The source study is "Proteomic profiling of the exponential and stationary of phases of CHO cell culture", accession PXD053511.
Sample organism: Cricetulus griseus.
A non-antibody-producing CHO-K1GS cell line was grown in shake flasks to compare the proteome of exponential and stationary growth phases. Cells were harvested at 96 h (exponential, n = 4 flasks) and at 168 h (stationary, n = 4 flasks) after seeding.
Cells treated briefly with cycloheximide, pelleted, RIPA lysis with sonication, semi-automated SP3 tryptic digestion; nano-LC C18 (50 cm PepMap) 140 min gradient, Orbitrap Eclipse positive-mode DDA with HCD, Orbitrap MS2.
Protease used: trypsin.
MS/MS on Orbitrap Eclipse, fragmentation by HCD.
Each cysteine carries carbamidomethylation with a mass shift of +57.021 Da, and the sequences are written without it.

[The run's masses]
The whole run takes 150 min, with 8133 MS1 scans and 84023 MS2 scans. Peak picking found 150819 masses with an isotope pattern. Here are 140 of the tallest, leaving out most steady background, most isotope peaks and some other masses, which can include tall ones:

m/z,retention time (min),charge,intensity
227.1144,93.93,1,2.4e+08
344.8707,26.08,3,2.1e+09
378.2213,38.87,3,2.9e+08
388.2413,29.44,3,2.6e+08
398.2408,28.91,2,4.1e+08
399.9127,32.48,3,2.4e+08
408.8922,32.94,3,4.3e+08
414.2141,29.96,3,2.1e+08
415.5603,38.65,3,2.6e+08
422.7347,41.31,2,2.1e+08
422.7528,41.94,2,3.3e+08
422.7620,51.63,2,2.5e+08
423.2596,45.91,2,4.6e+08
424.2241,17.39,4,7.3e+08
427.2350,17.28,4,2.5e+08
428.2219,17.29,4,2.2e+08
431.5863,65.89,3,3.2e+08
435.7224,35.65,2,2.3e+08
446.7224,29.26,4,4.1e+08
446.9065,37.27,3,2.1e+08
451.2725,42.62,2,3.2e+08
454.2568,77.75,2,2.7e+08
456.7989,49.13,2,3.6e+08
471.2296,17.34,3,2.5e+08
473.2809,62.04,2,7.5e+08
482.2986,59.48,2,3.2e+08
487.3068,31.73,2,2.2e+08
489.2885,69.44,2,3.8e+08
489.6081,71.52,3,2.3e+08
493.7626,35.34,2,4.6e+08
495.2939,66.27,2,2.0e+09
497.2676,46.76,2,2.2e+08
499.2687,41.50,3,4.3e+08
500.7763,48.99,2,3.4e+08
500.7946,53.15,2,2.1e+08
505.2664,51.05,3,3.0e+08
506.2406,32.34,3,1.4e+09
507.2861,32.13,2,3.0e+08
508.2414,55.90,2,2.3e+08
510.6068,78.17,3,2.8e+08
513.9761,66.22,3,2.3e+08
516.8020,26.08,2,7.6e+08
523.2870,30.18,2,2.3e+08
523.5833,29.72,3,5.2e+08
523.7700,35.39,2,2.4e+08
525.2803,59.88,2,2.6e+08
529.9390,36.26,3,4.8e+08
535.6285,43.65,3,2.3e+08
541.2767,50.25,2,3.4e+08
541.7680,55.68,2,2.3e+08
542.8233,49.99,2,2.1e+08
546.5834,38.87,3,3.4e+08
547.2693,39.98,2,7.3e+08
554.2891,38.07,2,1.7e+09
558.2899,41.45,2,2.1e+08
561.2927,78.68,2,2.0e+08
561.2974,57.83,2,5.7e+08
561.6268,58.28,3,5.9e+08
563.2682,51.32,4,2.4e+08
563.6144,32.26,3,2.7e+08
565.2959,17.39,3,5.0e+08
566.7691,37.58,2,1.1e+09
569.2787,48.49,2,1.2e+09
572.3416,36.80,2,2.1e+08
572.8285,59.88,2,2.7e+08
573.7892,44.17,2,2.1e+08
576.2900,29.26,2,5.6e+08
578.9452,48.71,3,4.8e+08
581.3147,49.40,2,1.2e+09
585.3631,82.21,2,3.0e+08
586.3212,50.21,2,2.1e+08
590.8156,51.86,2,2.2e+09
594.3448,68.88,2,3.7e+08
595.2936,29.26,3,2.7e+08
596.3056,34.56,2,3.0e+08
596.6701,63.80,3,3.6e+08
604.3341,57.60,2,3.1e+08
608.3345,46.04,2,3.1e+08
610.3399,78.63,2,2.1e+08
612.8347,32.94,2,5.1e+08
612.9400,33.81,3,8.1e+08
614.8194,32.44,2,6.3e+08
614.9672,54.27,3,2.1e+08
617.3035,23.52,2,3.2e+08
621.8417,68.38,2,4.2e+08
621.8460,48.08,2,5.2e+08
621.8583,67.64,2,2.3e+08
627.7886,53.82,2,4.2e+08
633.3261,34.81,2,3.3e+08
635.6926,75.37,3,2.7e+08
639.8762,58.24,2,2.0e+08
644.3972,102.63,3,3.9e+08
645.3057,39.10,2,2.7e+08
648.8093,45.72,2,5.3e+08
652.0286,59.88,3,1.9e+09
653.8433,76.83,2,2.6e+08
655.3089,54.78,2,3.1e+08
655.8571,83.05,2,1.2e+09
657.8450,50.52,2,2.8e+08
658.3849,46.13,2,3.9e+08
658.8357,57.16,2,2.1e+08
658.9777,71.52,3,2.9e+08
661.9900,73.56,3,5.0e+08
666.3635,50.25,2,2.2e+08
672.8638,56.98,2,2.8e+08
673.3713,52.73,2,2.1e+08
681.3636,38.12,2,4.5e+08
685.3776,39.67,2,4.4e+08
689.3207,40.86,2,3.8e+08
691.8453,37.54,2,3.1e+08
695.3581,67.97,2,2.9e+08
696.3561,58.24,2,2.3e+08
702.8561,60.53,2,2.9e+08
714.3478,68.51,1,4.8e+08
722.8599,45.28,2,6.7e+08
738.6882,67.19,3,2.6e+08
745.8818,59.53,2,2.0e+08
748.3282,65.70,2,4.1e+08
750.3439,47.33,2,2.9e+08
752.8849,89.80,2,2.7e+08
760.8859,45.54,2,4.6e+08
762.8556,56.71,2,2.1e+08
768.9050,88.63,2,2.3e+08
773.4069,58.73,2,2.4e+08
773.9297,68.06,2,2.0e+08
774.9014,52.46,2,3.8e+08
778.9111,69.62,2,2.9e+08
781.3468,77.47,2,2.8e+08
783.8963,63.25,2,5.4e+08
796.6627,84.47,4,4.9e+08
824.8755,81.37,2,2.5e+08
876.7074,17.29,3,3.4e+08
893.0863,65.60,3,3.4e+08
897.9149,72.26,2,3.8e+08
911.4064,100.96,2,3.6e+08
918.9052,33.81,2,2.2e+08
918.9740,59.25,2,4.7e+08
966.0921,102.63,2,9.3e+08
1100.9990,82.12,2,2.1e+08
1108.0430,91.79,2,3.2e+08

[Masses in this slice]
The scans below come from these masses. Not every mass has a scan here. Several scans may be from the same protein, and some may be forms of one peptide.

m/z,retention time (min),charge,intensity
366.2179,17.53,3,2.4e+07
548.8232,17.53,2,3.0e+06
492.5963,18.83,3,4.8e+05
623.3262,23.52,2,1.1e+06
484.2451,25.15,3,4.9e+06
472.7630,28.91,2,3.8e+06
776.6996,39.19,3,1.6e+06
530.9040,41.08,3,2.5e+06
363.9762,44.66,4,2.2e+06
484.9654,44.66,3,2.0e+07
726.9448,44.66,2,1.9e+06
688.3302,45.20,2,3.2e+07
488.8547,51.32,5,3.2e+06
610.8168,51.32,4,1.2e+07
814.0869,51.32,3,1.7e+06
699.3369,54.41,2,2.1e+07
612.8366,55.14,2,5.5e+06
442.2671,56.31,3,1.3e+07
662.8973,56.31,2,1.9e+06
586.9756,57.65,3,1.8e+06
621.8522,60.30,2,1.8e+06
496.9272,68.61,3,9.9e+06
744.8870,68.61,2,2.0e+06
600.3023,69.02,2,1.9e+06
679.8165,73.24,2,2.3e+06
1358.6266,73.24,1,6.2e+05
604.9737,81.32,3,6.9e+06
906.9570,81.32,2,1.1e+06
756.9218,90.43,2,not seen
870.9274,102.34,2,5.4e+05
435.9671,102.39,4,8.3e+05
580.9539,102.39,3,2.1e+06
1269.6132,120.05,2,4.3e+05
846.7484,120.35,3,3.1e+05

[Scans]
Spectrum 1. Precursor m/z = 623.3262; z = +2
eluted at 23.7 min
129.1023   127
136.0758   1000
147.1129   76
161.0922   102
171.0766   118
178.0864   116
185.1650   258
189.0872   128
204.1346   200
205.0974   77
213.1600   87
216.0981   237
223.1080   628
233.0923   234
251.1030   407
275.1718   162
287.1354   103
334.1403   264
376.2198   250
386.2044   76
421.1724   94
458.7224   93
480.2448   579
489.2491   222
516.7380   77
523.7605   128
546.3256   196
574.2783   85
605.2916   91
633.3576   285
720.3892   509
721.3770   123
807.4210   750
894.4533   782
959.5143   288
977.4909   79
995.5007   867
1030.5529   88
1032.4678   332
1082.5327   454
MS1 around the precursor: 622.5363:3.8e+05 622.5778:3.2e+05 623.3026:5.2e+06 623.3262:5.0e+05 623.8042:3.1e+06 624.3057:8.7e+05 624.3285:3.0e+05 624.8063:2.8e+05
Interpreted peaks:
147.1129	y1 +K
959.5143	y10
1030.5529	y11 +A
216.0981	b2 +SQ
287.1354	b3 +A
129.1023	y1-18
Best match: SQAPTASANIASK, probability 0.90
Probably mixed in: YSTSSSSGLTAGK [z=2] - y2 204.1346, b2 251.1030, y3 275.1718, y4 376.2198, y6 546.3256, y7 633.3576, y8 720.3892, y9 807.4210, y10 894.4533, y11 995.5007, y12 1082.5327

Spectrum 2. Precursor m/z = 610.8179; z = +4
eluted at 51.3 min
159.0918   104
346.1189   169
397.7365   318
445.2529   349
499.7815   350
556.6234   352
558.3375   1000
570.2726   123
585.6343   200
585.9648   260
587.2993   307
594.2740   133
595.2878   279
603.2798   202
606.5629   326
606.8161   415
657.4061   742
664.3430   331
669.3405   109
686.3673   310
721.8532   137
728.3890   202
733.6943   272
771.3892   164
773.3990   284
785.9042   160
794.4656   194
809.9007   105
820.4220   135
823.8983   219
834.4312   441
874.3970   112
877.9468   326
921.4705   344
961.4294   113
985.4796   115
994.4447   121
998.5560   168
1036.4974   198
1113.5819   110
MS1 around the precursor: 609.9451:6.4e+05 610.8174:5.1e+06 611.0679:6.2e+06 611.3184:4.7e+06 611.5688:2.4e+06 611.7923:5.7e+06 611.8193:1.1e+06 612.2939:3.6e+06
Interpreted peaks:
445.2529	y4
558.3375	y5 +I
657.4061	y6 +V
794.4656	y7 +H
397.7365	y7^2
998.5560	y9 +GF
499.7815	y9^2
728.3890	y13^2
785.9042	y14^2 +D
834.4312	y15^2 +P
556.6234	y15^3
877.9468	y16^2 +S
585.6343	y16^3
733.6943	y20^3
771.3892	y21^3 +I
587.2993	b5
686.3673	b6 +V
773.3990	b7 +S
985.4796	b9 +PD
1113.5819	b10 +K
664.3430	b12^2 +DV
721.8532	b13^2 +D
823.8983	b15^2 +GF
595.2878	b16^3 +H
570.2726	b5-17
669.3405	b6-17
606.5629	precursor-17^4
346.1189	internal-CNA
585.9648	y16^3 iso1
606.8161	precursor-17^4 iso1
Best match: KICNAVSPDKDVDGFHVINVGR, probability 0.99

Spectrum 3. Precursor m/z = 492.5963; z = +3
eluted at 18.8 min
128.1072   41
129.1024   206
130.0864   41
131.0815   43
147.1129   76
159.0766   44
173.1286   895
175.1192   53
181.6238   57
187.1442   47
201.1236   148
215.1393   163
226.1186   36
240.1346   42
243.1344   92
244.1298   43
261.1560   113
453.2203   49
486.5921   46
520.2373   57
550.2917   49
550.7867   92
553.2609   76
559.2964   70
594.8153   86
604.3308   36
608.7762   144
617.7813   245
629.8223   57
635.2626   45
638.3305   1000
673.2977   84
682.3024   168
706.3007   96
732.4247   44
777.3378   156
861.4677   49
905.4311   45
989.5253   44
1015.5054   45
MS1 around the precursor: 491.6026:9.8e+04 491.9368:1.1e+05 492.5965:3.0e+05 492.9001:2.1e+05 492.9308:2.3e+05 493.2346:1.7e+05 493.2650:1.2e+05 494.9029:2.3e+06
Interpreted peaks:
147.1129	y1 +K
261.1560	y2 +N
131.0815	y2^2
604.3308	y5 +ETI
732.4247	y6 +K
861.4677	y7 +E
989.5253	y8 +Q
559.2964	y9^2 +Q
594.8153	y10^2 +A
638.3305	y11^2 +S
201.1236	b2 +SI
129.1024	y1-18
130.0864	y1-17
244.1298	y2-17
550.2917	y9-18^2
550.7867	y9-17^2
629.8223	y11-17^2
173.1286	a2
486.5921	precursor-18^3
159.0766	internal-SA
187.1442	internal-TI-28
215.1393	internal-TI
Best match: SISAQQEKETINK, probability 0.99
Probably mixed in: LEEAEKAADESER [z=3] - y1 175.1192, b2 243.1344, y4 520.2373, y5 635.2626, y6 706.3007, y7 777.3378, y8 905.4311

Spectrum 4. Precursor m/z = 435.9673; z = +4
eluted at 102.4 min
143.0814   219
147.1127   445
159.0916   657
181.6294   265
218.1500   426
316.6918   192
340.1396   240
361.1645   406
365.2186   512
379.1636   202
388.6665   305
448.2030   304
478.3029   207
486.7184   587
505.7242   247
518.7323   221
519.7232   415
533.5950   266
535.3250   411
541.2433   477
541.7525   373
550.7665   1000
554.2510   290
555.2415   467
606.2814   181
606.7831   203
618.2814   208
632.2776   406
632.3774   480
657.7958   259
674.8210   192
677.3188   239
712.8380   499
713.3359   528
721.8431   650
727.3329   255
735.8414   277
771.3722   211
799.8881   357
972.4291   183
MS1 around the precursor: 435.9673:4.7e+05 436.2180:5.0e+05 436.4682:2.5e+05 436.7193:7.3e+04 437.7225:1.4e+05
Interpreted peaks:
147.1127	y1 +K
218.1500	y2 +A
365.2186	y3 +F
478.3029	y4 +L
535.3250	y5 +G
632.3774	y6 +P
316.6918	y6^2
721.8431	y12^2
771.3722	y13^2 +V
799.8881	y14^2 +G
143.0814	b2 +AA
606.2814	y10-18^2
712.8380	y12-18^2
713.3359	y12-17^2
159.0916	imm W
606.7831	y10-18^2 iso1
Best match: AAGVNVEPFWPGLFAK with a calcium ion in place of two protons (+37.947 Da) (unlocalised), probability 0.90

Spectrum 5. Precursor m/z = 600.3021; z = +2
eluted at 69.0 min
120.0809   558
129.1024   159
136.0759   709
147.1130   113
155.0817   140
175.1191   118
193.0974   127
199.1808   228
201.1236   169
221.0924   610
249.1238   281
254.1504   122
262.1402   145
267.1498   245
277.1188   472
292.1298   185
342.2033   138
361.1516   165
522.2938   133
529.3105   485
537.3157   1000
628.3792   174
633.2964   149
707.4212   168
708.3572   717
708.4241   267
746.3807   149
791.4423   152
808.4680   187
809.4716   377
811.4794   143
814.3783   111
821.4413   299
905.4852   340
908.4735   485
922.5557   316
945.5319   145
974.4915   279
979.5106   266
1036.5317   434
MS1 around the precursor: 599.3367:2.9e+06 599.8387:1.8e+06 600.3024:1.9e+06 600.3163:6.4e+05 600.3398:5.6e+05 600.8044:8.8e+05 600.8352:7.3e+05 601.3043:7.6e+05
Interpreted peaks:
147.1130	y1 +K
262.1402	y2 +D
522.2938	y4 +FL
708.3572	y6 +GE
821.4413	y7 +I
908.4735	y8 +S
979.5106	y9 +A
1036.5317	y10 +G
221.0924	b2 +YG
292.1298	b3 +A
129.1024	y1-18
361.1516	b4-18
193.0974	a2
201.1236	internal-SI
249.1238	internal-EF-28
277.1188	internal-EF
120.0809	imm F
136.0759	imm Y
Best match: YGASIGEFLDK, probability 0.99
Probably mixed in: FFNYVPSGIR [z=2] - y1 175.1191, y5 529.3105, y6 628.3792, y7 791.4423, y8 905.4852

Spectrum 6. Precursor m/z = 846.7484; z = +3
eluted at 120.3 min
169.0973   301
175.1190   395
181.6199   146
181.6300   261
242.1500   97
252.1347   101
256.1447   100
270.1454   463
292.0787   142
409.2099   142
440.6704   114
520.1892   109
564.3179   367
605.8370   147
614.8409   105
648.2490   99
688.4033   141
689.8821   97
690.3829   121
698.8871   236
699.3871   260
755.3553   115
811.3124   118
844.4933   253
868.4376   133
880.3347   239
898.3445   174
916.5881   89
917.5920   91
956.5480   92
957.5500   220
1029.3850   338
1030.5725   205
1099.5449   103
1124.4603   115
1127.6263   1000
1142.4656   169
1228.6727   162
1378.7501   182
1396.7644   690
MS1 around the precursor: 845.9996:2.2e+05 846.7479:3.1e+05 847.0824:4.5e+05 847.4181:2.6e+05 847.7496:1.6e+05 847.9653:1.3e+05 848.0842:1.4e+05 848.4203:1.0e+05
Interpreted peaks:
688.4033	y5
844.4933	y7 +GV
1030.5725	y8 +W
1127.6263	y9 +P
564.3179	y9^2
1228.6727	y10 +T
614.8409	y10^2
1396.7644	y12 +PA
698.8871	y12^2
292.0787	b2 +MC
520.1892	b4 +LD
648.2490	b5 +Q
811.3124	b6 +Y
898.3445	b7 +S
1029.3850	b8 +M
1142.4656	b9 +L
605.8370	y10-18^2
1378.7501	y12-18
689.8821	y12-18^2
880.3347	b7-18
1124.4603	b9-18
169.0973	internal-PA
252.1347	internal-PAT-18
270.1454	internal-PAT
755.3553	internal-PWGVWE
690.3829	y12-18^2 iso1
699.3871	y12^2 iso1
Best match: MCLDQYSMLPATPWGVWEIIK, probability 0.99

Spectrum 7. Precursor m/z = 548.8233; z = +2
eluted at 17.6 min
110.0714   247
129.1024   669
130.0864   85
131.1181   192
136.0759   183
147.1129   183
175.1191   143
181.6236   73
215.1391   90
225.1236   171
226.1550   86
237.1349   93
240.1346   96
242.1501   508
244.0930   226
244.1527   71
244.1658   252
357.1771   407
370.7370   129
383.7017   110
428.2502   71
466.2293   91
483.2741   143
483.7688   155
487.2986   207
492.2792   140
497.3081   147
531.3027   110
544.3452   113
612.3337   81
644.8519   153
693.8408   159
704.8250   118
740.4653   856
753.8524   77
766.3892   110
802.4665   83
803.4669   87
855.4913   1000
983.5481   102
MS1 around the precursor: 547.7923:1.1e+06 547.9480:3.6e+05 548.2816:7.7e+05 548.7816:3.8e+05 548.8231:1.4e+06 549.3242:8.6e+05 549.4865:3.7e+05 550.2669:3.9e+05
Interpreted peaks:
147.1129	y1 +K
244.1658	y2 +P
544.3452	y5 +TAK
740.4653	y7 +PV
370.7370	y7^2
855.4913	y8 +D
428.2502	y8^2
983.5481	y9 +Q
492.2792	y9^2
242.1501	b2 +IQ
357.1771	b3 +D
129.1024	y1-18
130.0864	y1-17
226.1550	y2-18
483.2741	y9-18^2
483.7688	y9-17^2
225.1236	b2-17
244.0930	internal-QD
497.3081	internal-PVTAK
Best match: IQDPVTAKPK, probability 0.99

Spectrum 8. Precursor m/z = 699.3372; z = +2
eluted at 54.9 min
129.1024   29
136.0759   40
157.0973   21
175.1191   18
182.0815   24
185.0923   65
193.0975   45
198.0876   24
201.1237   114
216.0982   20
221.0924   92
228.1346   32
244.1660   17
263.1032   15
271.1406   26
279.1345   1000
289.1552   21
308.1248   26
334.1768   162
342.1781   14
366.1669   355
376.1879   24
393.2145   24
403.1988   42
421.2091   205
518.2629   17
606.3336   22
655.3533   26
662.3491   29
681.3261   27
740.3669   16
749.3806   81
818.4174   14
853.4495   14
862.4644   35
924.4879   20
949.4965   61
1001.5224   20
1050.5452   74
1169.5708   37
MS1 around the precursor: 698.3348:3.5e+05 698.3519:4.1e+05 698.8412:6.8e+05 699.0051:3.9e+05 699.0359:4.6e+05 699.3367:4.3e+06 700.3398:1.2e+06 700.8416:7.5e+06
Interpreted peaks:
175.1191	y1 +R
662.3491	y6
749.3806	y7 +S
862.4644	y8 +L
949.4965	y9 +S
1050.5452	y10 +T
216.0982	b3 +ASG
198.0876	b3-18
Best match: ASGMTSLSAELSSR at M+1, probability 0.90

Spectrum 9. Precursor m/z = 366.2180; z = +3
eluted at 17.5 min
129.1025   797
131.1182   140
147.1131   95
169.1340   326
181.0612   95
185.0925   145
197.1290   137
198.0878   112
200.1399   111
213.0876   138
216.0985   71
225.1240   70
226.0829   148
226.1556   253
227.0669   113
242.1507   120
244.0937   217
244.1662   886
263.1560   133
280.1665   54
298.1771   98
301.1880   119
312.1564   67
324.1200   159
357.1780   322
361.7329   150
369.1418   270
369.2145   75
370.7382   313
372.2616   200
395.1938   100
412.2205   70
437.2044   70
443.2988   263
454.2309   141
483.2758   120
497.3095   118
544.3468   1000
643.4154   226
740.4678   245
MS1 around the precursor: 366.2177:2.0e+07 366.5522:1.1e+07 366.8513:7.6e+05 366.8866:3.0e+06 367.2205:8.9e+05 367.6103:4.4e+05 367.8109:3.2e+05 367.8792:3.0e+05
The same neutral mass as scan 7, at another charge and at about the same time. Shared peaks include that scan's b2, b3, y1, y2, y5, y7 and y7^2.
Interpreted peaks:
147.1131	y1 +K
244.1662	y2 +P
372.2616	y3 +K
443.2988	y4 +A
544.3468	y5 +T
643.4154	y6 +V
740.4678	y7 +P
370.7382	y7^2
242.1507	b2 +IQ
357.1780	b3 +D
454.2309	b4 +P
129.1025	y1-18
226.1556	y2-18
361.7329	y7-18^2
483.2758	y9-18^2
225.1240	b2-17
437.2044	b4-17
169.1340	internal-PV-28
185.0925	internal-DP-28
197.1290	internal-PV
200.1399	internal-AK
213.0876	internal-DP
216.0985	internal-QD-28
244.0937	internal-QD
280.1665	internal-PVT-18
298.1771	internal-PVT
301.1880	internal-TAK
312.1564	internal-DPV
369.2145	internal-PVTA
497.3095	internal-PVTAK
Best match: IQDPVTAKPK, probability 0.99

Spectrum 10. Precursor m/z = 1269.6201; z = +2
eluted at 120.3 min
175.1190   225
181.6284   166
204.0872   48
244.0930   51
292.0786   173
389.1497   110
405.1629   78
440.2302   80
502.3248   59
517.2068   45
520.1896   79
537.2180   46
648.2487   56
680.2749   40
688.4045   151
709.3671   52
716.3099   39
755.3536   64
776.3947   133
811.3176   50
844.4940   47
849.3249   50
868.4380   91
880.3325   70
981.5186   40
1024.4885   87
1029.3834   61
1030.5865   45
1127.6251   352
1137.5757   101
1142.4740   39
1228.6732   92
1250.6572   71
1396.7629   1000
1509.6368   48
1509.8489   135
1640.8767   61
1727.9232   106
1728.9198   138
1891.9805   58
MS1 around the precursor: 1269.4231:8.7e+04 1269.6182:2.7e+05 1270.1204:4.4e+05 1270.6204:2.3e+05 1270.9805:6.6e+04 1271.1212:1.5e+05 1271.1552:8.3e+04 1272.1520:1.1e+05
Same neutral mass as scan 6, in a different charge state and at about the same time. The peaks in common include that scan's b6, b8, b9, y5, y7, y9, y10 and y12.
Interpreted peaks:
502.3248	y4
688.4045	y5 +W
844.4940	y7 +GV
1127.6251	y9 +PW
1228.6732	y10 +T
1396.7629	y12 +PA
1509.8489	y13 +L
1640.8767	y14 +M
1727.9232	y15 +S
292.0786	b2 +MC
405.1629	b3 +L
520.1896	b4 +D
648.2487	b5 +Q
811.3176	b6 +Y
1029.3834	b8 +SM
1142.4740	b9 +L
880.3325	b7-18
244.0930	internal-DQ
389.1497	internal-CLD
440.2302	internal-PWGV
517.2068	internal-CLDQ
755.3536	internal-PWGVWE
1728.9198	y15 iso1
Best match: MCLDQYSMLPATPWGVWEIIK, probability 0.99

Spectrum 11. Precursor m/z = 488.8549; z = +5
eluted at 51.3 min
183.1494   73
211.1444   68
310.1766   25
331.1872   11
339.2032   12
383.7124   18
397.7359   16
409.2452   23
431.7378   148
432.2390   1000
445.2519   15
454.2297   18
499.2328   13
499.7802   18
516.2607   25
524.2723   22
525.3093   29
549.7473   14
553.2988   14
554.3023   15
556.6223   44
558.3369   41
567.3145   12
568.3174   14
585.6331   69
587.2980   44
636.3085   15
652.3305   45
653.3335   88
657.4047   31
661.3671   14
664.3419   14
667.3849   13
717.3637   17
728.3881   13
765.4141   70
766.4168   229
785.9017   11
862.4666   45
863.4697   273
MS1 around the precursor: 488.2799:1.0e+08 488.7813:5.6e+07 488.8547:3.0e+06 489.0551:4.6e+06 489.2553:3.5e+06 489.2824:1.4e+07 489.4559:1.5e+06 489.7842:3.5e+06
The same neutral mass as scan 2, at another charge and at about the same time. The peaks in common include scan 2's y5, y6, y7^2, y9^2, y13^2, y14^2, y15^3 and y16^3.
Interpreted peaks:
445.2519	y4
558.3369	y5 +I
657.4047	y6 +V
397.7359	y7^2 +H
499.7802	y9^2 +GF
728.3881	y13^2
785.9017	y14^2 +D
524.2723	y14^3
556.6223	y15^3 +P
585.6331	y16^3 +S
516.2607	b4
587.2980	b5 +A
664.3419	b12^2
499.2328	b4-17
Best match: KICNAVSPDKDVDGFHVINVGR, probability 0.90

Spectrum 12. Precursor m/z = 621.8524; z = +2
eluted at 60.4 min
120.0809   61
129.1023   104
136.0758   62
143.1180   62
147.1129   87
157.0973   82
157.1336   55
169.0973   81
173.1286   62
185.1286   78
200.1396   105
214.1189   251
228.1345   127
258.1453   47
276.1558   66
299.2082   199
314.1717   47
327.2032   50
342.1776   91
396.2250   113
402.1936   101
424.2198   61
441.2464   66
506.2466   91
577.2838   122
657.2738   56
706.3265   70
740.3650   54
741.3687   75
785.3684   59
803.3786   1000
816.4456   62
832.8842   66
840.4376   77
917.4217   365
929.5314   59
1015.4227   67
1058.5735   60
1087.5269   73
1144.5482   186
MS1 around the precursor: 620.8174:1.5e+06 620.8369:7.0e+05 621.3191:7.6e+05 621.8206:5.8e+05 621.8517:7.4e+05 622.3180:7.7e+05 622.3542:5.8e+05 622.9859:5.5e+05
Interpreted peaks:
147.1129	y1 +K
276.1558	y2 +E
816.4456	y7
929.5314	y8 +L
1058.5735	y9 +E
185.1286	b2 +LA
314.1717	b3 +E
129.1023	y1-18
258.1453	y2-18
157.1336	a2
Best match: LAELEQGILEK, probability 0.90

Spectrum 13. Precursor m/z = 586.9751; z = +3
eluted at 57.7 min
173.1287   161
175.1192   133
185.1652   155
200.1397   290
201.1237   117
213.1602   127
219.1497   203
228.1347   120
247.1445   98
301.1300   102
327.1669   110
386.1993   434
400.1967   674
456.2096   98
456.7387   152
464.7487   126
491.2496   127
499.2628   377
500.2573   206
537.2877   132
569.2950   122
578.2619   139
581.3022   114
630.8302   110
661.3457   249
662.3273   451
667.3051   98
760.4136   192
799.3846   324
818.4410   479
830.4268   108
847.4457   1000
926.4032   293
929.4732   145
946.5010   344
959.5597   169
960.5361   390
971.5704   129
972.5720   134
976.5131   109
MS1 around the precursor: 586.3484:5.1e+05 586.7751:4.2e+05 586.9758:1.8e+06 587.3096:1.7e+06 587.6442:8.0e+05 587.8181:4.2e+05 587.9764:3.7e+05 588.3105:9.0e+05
Interpreted peaks:
175.1192	y1 +R
661.3457	y5
760.4136	y6 +V
847.4457	y7 +S
960.5361	y8 +I
630.8302	y10^2 +YH
499.2628	b4
662.3273	b5 +Y
799.3846	b6 +H
400.1967	b6^2
456.7387	b7^2 +I
500.2573	b8^2 +S
830.4268	y7-17
491.2496	b8-18^2
581.3022	precursor-17^3
173.1287	internal-IS-28
200.1397	internal-VQ-28
201.1237	internal-IS
228.1347	internal-VQ
301.1300	internal-YH
Best match: NRLDYHISVQNMLR, probability 0.99

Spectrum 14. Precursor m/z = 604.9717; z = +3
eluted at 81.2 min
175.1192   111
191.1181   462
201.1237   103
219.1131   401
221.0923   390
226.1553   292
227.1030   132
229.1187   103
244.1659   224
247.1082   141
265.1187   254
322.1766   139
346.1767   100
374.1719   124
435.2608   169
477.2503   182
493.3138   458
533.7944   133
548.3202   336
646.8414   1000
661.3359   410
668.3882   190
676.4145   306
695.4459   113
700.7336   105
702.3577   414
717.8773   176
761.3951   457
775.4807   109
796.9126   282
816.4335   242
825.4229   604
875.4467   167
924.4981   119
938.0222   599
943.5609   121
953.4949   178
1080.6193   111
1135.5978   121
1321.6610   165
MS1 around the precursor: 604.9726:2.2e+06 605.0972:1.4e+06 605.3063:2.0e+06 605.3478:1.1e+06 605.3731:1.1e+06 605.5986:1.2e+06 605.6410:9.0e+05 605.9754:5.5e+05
Compared with scan 5, the neutral mass is about 613.30 Da heavier. Recurring here: that scan's b2. Moved by the same mass: that scan's y2 to 875.4467 (y7 here), y4 to 1135.5978 (y9 here), y6 to 1321.6610 (y11 here).
Interpreted peaks:
875.4467	y7
1135.5978	y9 +FL
1321.6610	y11 +GE
661.3359	y11^2
717.8773	y12^2 +I
761.3951	y13^2 +S
796.9126	y14^2 +A
825.4229	y15^2 +G
221.0923	b2 +YG
Best match: YGASIGEFLDKLNEEK, probability 0.90

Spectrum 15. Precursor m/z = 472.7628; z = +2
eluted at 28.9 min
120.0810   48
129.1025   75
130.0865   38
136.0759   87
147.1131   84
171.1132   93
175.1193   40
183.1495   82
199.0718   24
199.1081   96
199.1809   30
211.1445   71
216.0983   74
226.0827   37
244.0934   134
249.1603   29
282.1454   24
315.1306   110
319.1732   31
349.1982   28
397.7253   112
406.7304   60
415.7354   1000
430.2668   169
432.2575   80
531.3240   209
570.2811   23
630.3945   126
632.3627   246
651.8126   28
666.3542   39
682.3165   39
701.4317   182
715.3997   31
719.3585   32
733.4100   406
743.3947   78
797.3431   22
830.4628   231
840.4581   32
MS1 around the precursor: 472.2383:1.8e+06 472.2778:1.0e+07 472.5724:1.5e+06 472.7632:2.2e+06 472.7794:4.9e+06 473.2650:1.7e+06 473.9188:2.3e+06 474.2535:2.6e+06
Interpreted peaks:
175.1193	y1 +R
319.1732	y3 +SG
432.2575	y4 +I
531.3240	y5 +V
630.3945	y6 +V
701.4317	y7 +A
244.0934	b2 +NE
315.1306	b3 +A
226.0827	b2-18
216.0983	a2
171.1132	internal-AV
Best match: NEAVVISGR, probability 0.99
Probably mixed in: IPTTTPSVK [z=2] - y1 147.1131, b2 211.1445, y4 430.2668, y6 632.3627, y7 733.4100, y8 830.4628

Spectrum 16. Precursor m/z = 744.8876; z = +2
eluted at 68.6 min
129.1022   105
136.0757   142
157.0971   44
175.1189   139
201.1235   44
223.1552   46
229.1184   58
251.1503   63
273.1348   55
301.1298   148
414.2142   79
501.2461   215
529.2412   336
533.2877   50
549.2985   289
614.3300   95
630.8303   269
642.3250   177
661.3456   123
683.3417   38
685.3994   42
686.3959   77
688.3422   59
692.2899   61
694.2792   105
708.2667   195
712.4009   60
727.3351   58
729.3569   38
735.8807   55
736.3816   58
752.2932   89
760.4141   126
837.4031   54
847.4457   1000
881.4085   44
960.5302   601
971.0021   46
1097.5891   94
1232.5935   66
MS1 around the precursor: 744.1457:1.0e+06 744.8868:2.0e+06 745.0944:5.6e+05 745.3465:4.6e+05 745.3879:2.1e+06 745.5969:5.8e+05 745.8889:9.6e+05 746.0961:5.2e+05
Compared with scan 13, this peptide measures about 270.14 Da lighter. Shared peaks include scan 13's y1, y5, y6, y7, y8 and y10^2. Shifted by that mass: that scan's b4 to 229.1184 (b2 here), b6 to 529.2412 (b4 here).
Interpreted peaks:
175.1189	y1 +R
533.2877	y4 +NML
661.3456	y5 +Q
760.4141	y6 +V
847.4457	y7 +S
960.5302	y8 +I
1097.5891	y9 +H
549.2985	y9^2
630.8303	y10^2 +Y
688.3422	y11^2 +D
229.1184	b2 +LD
529.2412	b4 +YH
642.3250	b5 +I
729.3569	b6 +S
201.1235	a2
501.2461	a4
614.3300	a5
735.8807	precursor-18^2
223.1552	internal-HI-28
251.1503	internal-HI
273.1348	internal-YH-28
301.1298	internal-YH
414.2142	internal-YHI
136.0757	imm Y
736.3816	precursor-18^2 iso1
Best match: LDYHISVQNMLR, probability 0.99

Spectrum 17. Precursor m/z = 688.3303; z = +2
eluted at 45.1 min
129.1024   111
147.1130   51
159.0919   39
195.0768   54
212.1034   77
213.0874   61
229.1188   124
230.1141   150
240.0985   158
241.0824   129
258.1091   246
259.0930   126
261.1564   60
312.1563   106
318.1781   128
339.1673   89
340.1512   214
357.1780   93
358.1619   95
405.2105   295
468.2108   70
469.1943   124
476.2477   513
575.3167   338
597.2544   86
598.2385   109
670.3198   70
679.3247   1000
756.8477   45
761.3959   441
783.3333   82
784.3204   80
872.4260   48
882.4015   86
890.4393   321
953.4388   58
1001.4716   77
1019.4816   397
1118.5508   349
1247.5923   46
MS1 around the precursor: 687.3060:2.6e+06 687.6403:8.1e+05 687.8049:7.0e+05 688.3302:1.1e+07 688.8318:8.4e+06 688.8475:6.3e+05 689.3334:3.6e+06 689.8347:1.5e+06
Interpreted peaks:
147.1130	y1 +K
261.1564	y2 +N
318.1781	y3 +G
405.2105	y4 +S
476.2477	y5 +A
575.3167	y6 +V
761.3959	y7 +W
890.4393	y8 +E
1019.4816	y9 +E
1118.5508	y10 +V
1247.5923	y11 +E
258.1091	b2 +QE
357.1780	b3 +V
129.1024	y1-18
872.4260	y8-18
1001.4716	y9-18
240.0985	b2-18
241.0824	b2-17
339.1673	b3-18
340.1512	b3-17
468.2108	b4-18
469.1943	b4-17
597.2544	b5-18
598.2385	b5-17
783.3333	b6-18
784.3204	b6-17
882.4015	b7-18
953.4388	b8-18
230.1141	a2
679.3247	precursor-18^2
229.1188	internal-EV
259.0930	internal-EE
358.1619	internal-EVE
159.0919	imm W
Best match: QEVEEWVASGNK, probability 0.99

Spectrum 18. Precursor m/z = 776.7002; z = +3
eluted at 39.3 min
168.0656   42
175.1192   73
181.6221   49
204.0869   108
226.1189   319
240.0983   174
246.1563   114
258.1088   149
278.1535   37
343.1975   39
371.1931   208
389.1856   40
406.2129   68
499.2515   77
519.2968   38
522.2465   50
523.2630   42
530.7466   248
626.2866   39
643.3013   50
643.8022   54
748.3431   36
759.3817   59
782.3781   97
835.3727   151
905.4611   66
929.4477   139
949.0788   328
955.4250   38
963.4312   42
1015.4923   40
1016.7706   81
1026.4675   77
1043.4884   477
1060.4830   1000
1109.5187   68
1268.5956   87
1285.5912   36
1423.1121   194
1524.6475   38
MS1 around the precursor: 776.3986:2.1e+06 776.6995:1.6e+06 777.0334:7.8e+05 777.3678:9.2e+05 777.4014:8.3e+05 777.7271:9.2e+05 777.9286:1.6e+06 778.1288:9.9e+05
Interpreted peaks:
175.1192	y1 +R
246.1563	y2 +A
748.3431	y6
835.3727	y7 +S
963.4312	y8 +Q
1060.4830	y9 +P
530.7466	y9^2
1285.5912	y11 +PQ
643.3013	y11^2
523.2630	b5
782.3781	b8 +STA
929.4477	b9 +F
1043.4884	b10 +N
522.2465	b10^2
1268.5956	b12 +PQ
1026.4675	b10-17
626.2866	b12-17^2
1015.4923	a10
226.1189	internal-PQ
643.8022	y11^2 iso1
Best match: ASLNHSTAFNPQPQSQMQDAR, probability 0.99

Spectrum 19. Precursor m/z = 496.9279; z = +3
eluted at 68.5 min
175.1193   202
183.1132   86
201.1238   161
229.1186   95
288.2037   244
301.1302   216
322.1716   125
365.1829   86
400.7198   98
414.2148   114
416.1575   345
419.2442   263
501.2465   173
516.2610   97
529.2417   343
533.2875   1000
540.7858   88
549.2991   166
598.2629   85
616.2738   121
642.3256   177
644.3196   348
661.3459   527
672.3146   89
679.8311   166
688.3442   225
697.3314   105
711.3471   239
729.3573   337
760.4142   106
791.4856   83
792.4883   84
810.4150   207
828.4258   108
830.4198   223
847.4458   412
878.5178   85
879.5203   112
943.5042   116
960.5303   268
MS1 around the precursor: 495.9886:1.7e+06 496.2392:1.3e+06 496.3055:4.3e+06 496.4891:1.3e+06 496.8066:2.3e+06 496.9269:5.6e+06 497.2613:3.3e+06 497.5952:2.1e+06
The same neutral mass as scan 16, at another charge and at about the same time. The peaks in common include that scan's y1, y4, y5, y6, y7, y8, y9^2 and y11^2.
Interpreted peaks:
175.1193	y1 +R
288.2037	y2 +L
419.2442	y3 +M
533.2875	y4 +N
661.3459	y5 +Q
760.4142	y6 +V
847.4458	y7 +S
960.5303	y8 +I
549.2991	y9^2 +H
688.3442	y11^2 +DY
229.1186	b2 +LD
529.2417	b4 +YH
642.3256	b5 +I
729.3573	b6 +S
365.1829	b6^2
828.4258	b7 +V
516.2610	y4-17
644.3196	y5-17
830.4198	y7-17
943.5042	y8-17
540.7858	y9-17^2
679.8311	y11-17^2
711.3471	b6-18
810.4150	b7-18
201.1238	a2
501.2465	a4
301.1302	internal-YH
414.2148	internal-YHI
416.1575	internal-DYH
Best match: LDYHISVQNMLR, probability 0.99

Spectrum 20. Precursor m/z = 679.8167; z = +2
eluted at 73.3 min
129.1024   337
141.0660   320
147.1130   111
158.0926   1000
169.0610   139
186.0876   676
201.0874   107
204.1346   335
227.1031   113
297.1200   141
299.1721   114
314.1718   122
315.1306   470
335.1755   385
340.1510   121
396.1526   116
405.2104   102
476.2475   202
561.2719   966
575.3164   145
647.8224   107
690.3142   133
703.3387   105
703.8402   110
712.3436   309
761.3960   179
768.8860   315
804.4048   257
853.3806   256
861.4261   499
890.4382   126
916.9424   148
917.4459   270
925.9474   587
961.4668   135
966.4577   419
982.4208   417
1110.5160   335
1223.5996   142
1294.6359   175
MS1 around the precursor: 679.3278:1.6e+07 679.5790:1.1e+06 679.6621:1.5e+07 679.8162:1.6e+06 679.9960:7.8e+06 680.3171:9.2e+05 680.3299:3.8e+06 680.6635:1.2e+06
Relative to scan 17, the neutral mass is about 17.03 Da lighter. Recurring here: scan 17's y1, y4, y5, y6, y7 and y8. Shifted by that mass: scan 17's b3 to 340.1510.
Interpreted peaks:
147.1130	y1 +K
405.2104	y4 +SGN
476.2475	y5 +A
575.3164	y6 +V
761.3960	y7 +W
890.4382	y8 +E
340.1510	b3 +[-17.0265]-QEV
129.1024	y1-18
Best match: [-17.0265]-QEVEEWVASGNK, probability 0.90
Probably mixed in: NAENAIEALKEYEPEMGK [z=3] - b2 186.0876, y2 204.1346, b3 315.1306, y3 335.1755, y5 561.2719, y6 690.3142, y7 853.3806, y8 982.4208, y9 1110.5160, y10 1223.5996, y11 1294.6359

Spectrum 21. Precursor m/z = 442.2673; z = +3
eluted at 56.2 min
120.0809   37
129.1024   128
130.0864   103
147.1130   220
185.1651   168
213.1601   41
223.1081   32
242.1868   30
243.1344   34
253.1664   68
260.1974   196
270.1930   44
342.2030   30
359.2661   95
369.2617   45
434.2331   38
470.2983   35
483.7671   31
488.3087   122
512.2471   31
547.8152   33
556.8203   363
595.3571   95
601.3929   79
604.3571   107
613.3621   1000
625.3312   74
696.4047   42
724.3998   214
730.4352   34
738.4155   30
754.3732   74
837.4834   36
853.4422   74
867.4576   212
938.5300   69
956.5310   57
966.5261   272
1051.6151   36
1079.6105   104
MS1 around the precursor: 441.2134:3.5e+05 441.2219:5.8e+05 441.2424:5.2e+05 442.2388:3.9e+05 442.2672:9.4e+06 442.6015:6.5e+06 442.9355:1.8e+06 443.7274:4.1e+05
Interpreted peaks:
147.1130	y1 +K
260.1974	y2 +L
359.2661	y3 +V
488.3087	y4 +E
601.3929	y5 +L
730.4352	y6 +E
956.5310	y8 +PE
556.8203	y9^2 +R
613.3621	y10^2 +L
213.1601	b2 +VL
369.2617	b3 +R
595.3571	b5 +PE
724.3998	b6 +E
837.4834	b7 +L
966.5261	b8 +E
483.7671	b8^2
129.1024	y1-18
130.0864	y1-17
242.1868	y2-18
470.2983	y4-18
547.8152	y9-18^2
604.3571	y10-18^2
185.1651	a2
696.4047	a6
938.5300	a8
243.1344	internal-EL
270.1930	internal-LR
342.2030	internal-LEV
512.2471	internal-RPEE
Best match: VLRPEELEVLK, probability 0.99

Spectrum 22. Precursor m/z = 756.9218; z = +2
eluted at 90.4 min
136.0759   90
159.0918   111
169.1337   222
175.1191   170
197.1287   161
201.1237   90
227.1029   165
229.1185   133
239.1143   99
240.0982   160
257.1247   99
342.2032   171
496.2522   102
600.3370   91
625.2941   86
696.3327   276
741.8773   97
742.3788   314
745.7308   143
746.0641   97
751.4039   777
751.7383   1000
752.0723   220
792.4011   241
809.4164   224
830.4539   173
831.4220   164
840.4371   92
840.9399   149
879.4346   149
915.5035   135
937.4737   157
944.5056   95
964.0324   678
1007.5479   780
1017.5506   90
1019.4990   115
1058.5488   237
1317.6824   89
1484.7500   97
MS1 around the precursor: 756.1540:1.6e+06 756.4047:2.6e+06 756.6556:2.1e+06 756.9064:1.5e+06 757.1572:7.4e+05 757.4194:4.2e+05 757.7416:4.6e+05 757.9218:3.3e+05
Interpreted peaks:
831.4220	y8
944.5056	y9 +L
1058.5488	y10 +N
229.1185	b2 +ID
342.2032	b3 +L
201.1237	a2
Best match: IDLLNLQDLSSGPK, probability 0.90

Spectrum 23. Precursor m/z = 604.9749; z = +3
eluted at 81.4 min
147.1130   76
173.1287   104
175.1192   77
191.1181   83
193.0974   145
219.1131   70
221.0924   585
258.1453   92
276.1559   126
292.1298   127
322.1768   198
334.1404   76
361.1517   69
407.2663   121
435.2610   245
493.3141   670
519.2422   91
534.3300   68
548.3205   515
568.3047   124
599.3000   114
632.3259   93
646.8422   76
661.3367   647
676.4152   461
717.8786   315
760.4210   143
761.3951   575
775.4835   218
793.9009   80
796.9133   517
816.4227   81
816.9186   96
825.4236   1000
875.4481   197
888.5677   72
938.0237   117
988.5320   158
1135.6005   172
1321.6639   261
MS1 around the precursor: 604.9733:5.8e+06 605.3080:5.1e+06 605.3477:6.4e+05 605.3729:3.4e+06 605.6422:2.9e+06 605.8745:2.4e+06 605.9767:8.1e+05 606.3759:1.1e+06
Same precursor as scan 14 and at about the same time. Shared peaks include that scan's y7, y9, y11, y11^2, y12^2, y13^2, y14^2 and y15^2.
Interpreted peaks:
147.1130	y1 +K
276.1559	y2 +E
519.2422	y4 +NE
632.3259	y5 +L
760.4210	y6 +K
875.4481	y7 +D
988.5320	y8 +L
1135.6005	y9 +F
568.3047	y9^2
1321.6639	y11 +GE
661.3367	y11^2
717.8786	y12^2 +I
761.3951	y13^2 +S
796.9133	y14^2 +A
825.4236	y15^2 +G
221.0924	b2 +YG
292.1298	b3 +A
258.1453	y2-18
816.4227	y15-18^2
816.9186	y15-17^2
361.1517	b4-18
193.0974	a2
599.3000	precursor-17^3
334.1404	internal-GEF
Best match: YGASIGEFLDKLNEEK, probability 0.99

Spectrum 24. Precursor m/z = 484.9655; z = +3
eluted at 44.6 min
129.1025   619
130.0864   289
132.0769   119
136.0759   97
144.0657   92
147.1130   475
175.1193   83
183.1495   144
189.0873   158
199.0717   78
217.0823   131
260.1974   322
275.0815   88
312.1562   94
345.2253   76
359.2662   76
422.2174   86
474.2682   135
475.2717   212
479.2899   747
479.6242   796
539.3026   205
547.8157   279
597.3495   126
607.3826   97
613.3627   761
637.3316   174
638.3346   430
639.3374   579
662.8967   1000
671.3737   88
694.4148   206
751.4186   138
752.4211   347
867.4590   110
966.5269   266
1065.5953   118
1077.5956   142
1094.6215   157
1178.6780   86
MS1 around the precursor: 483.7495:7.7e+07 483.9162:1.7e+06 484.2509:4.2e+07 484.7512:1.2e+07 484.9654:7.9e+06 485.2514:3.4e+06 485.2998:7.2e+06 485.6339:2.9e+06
Against scan 21, the neutral mass is about 128.09 Da heavier. Shared peaks include that scan's y1, y2, y3 and y10^2. Shifted by that mass, divided by the ion's charge: scan 21's b8 to 1094.6215 (b9 here), b8^2 to 547.8157 (b9^2 here).
Interpreted peaks:
147.1130	y1 +K
260.1974	y2 +L
359.2662	y3 +V
613.3627	y10^2
662.8967	y11^2 +V
1094.6215	b9
547.8157	b9^2
597.3495	b10^2 +V
129.1025	y1-18
130.0864	y1-17
1077.5956	b9-17
539.3026	b9-17^2
479.2899	precursor-17^3
479.6242	precursor-17^3 iso1
Best match: KVLRPEELEVLK, probability 0.90

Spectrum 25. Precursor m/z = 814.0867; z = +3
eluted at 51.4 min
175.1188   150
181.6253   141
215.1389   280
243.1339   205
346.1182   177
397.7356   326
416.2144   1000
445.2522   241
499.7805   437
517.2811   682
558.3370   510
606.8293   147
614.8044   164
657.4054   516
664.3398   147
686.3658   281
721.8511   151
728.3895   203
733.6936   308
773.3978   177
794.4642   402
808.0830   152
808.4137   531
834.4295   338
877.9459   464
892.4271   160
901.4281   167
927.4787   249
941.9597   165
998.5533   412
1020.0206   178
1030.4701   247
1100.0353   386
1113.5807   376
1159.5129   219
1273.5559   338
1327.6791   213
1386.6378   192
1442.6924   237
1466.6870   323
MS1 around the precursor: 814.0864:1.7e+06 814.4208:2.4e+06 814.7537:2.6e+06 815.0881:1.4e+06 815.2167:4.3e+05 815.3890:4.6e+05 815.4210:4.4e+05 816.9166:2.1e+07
The same neutral mass as scan 11, at another charge and at about the same time. Recurring here: that scan's b12^2, y4, y5, y6, y7^2, y9^2 and y13^2.
Interpreted peaks:
175.1188	y1 +R
445.2522	y4 +NVG
558.3370	y5 +I
657.4054	y6 +V
794.4642	y7 +H
397.7356	y7^2
998.5533	y9 +GF
499.7805	y9^2
606.8293	y11^2 +VD
728.3895	y13^2 +KD
834.4295	y15^2 +PD
877.9459	y16^2 +S
927.4787	y17^2 +V
1020.0206	y19^2 +NA
1100.0353	y20^2 +C
733.6936	y20^3
686.3658	b6
773.3978	b7 +S
1113.5807	b10 +PDK
614.8044	b11^2 +D
1327.6791	b12 +V
664.3398	b12^2
1442.6924	b13 +D
721.8511	b13^2
892.4271	b16^2 +GFH
941.9597	b17^2 +V
808.0830	precursor-18^3
808.4137	precursor-17^3
346.1182	internal-CNA
Best match: KICNAVSPDKDVDGFHVINVGR, probability 0.99

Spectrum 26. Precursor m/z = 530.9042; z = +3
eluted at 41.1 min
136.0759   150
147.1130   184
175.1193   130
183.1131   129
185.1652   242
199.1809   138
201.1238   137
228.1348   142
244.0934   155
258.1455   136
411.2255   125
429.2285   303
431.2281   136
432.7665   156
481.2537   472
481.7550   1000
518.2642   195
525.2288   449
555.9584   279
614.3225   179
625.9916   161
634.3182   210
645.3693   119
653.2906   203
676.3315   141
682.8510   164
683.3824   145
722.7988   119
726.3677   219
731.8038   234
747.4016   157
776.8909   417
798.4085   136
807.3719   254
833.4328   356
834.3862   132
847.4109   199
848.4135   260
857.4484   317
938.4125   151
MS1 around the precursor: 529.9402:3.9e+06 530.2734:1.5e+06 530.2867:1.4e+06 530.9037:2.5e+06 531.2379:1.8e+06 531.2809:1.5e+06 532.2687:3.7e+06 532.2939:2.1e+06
Interpreted peaks:
147.1130	y1 +K
676.3315	y5
807.3719	y6 +M
938.4125	y7 +M
731.8038	y11^2
258.1455	b2 +KE
653.2906	b5 +EEH
722.7988	b11^2
525.2288	precursor-17^3
Best match: KEEEHMMDWVEK, probability 0.99

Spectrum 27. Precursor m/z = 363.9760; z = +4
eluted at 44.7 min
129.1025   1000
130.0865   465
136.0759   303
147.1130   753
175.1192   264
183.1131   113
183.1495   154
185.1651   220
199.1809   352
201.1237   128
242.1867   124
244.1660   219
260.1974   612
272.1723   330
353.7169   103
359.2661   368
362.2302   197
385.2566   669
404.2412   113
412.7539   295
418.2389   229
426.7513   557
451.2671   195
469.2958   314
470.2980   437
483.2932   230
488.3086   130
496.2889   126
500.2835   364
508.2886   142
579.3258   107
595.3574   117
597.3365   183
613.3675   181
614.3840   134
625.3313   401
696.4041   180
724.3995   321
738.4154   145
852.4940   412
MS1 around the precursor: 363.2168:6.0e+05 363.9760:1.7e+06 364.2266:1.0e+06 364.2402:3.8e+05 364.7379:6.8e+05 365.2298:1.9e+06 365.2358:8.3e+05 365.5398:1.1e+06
Same neutral mass as scan 24, in a different charge state and at about the same time. The peaks in common include that scan's y1, y2, y3 and y10^2.
Interpreted peaks:
147.1130	y1 +K
260.1974	y2 +L
359.2661	y3 +V
488.3086	y4 +E
613.3675	y10^2
362.2302	b6^2
852.4940	b7 +E
426.7513	b7^2
483.2932	b8^2 +L
129.1025	y1-18
130.0865	y1-17
242.1867	y2-18
470.2980	y4-18
353.7169	b6-17^2
418.2389	b7-17^2
496.2889	internal-LRPE
Best match: KVLRPEELEVLK, probability 0.99

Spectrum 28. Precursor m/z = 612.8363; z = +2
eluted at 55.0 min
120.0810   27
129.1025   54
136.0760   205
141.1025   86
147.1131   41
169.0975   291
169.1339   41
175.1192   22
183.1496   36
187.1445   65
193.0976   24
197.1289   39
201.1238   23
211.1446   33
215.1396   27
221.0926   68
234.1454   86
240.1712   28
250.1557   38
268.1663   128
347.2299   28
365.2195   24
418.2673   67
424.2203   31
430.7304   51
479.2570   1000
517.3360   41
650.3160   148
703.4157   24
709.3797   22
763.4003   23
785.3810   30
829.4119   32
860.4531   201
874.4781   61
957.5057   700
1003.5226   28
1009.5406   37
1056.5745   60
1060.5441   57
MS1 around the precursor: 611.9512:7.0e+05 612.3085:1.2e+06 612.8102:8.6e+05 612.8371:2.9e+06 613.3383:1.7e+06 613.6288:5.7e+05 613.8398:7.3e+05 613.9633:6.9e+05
Interpreted peaks:
147.1131	y1 +K
424.2203	y4 +YGG
650.3160	y6 +PE
763.4003	y7 +L
860.4531	y8 +P
430.7304	y8^2
957.5057	y9 +P
479.2570	y9^2
1056.5745	y10 +V
169.0975	b2 +AP
268.1663	b3 +V
365.2195	b4 +P
129.1025	y1-18
250.1557	b3-18
1003.5226	b10-18
1060.5441	b11-18
141.1025	a2
240.1712	a3
169.1339	internal-PV-28
183.1496	internal-PL-28
193.0976	internal-YG-28
197.1289	internal-PV
211.1446	internal-PL
221.0926	internal-YG
136.0760	imm Y
Best match: APVPPLPEYGGK, probability 0.99

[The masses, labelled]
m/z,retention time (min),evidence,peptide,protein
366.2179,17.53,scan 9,IQDPVTAKPK,Mthfd2
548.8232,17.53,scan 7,IQDPVTAKPK,Mthfd2
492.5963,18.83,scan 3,SISAQQEKETINK,Atp5pb
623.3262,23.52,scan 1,SQAPTASANIASK,Kif20b
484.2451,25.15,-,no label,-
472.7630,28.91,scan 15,NEAVVISGR,Mthfd2
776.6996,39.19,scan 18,ASLNHSTAFNPQPQSQMQDAR,Runx1
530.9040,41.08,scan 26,KEEEHMMDWVEK,Atp5pb
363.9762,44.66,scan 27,KVLRPEELEVLK,Mthfd2
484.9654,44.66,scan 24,KVLRPEELEVLK,Mthfd2
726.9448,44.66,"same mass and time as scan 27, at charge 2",KVLRPEELEVLK,Mthfd2
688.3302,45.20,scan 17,QEVEEWVASGNK,Mthfd2
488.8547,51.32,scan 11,KICNAVSPDKDVDGFHVINVGR,Mthfd2
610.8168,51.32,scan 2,KICNAVSPDKDVDGFHVINVGR,Mthfd2
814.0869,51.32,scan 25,KICNAVSPDKDVDGFHVINVGR,Mthfd2
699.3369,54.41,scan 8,ASGMTSLSAELSSR at M+1,Runx1
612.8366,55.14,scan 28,APVPPLPEYGGK,Atp5pb
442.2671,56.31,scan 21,VLRPEELEVLK,Mthfd2
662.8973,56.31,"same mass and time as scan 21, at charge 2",VLRPEELEVLK,Mthfd2
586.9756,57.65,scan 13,NRLDYHISVQNMLR,Atp5pb
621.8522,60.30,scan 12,LAELEQGILEK,Kif20b
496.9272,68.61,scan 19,LDYHISVQNMLR,Atp5pb
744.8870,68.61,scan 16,LDYHISVQNMLR,Atp5pb
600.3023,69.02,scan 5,YGASIGEFLDK,Atp5pb
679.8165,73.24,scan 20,[-17.0265]-QEVEEWVASGNK,Mthfd2
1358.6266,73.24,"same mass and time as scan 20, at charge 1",[-17.0265]-QEVEEWVASGNK,Mthfd2
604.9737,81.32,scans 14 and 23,YGASIGEFLDKLNEEK,Atp5pb
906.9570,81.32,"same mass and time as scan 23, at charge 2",YGASIGEFLDKLNEEK,Atp5pb
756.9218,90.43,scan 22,IDLLNLQDLSSGPK,Kif20b
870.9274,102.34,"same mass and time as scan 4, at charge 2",AAGVNVEPFWPGLFAK with a calcium ion in place of two protons (+37.947 Da) (unlocalised),Rplp1
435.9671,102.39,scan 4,AAGVNVEPFWPGLFAK with a calcium ion in place of two protons (+37.947 Da) (unlocalised),Rplp1
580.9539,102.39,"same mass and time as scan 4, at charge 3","AAGVNVEPFWPGLFAK plus a calcium ion in place of two protons (+37.947 Da), site not determined",Rplp1
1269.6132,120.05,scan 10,MCLDQYSMLPATPWGVWEIIK,Mthfd2
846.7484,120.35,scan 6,MCLDQYSMLPATPWGVWEIIK,Mthfd2

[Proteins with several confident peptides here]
- Scans 1, 12 and 22: 3 peptides of Kinesin-like protein KIF20B (Kif20b, G3H3U9). These scans cover residues 959-972, 1136-1146 and 1669-1681 of its 1777 residues.
- Scans 2, 6, 7, 9, 10, 11, 15, 17, 20, 21, 24, 25 and 27: 7 peptides of Bifunctional methylenetetrahydrofolate dehydrogenase/cyclohydrolase, mitochondrial (Mthfd2, G3I4A7). These scans cover residues 35-43, 55-66, 143-185, 279-288 and 330-341 of its 350 residues.
- Scans 3, 5, 13, 14, 16, 19, 23, 26 and 28: 7 peptides of ATP synthase subunit b (Atp5pb, A0A8C2M2B3). These scans cover residues 43-54, 117-132, 196-209, 211-222 and 227-239 of its 257 residues.
- Scans 8 and 18: 2 peptides of Runt-related transcription factor (Runx1, A0A9J7G1P3). These scans cover residues 287-307 and 343-356 of its 514 residues.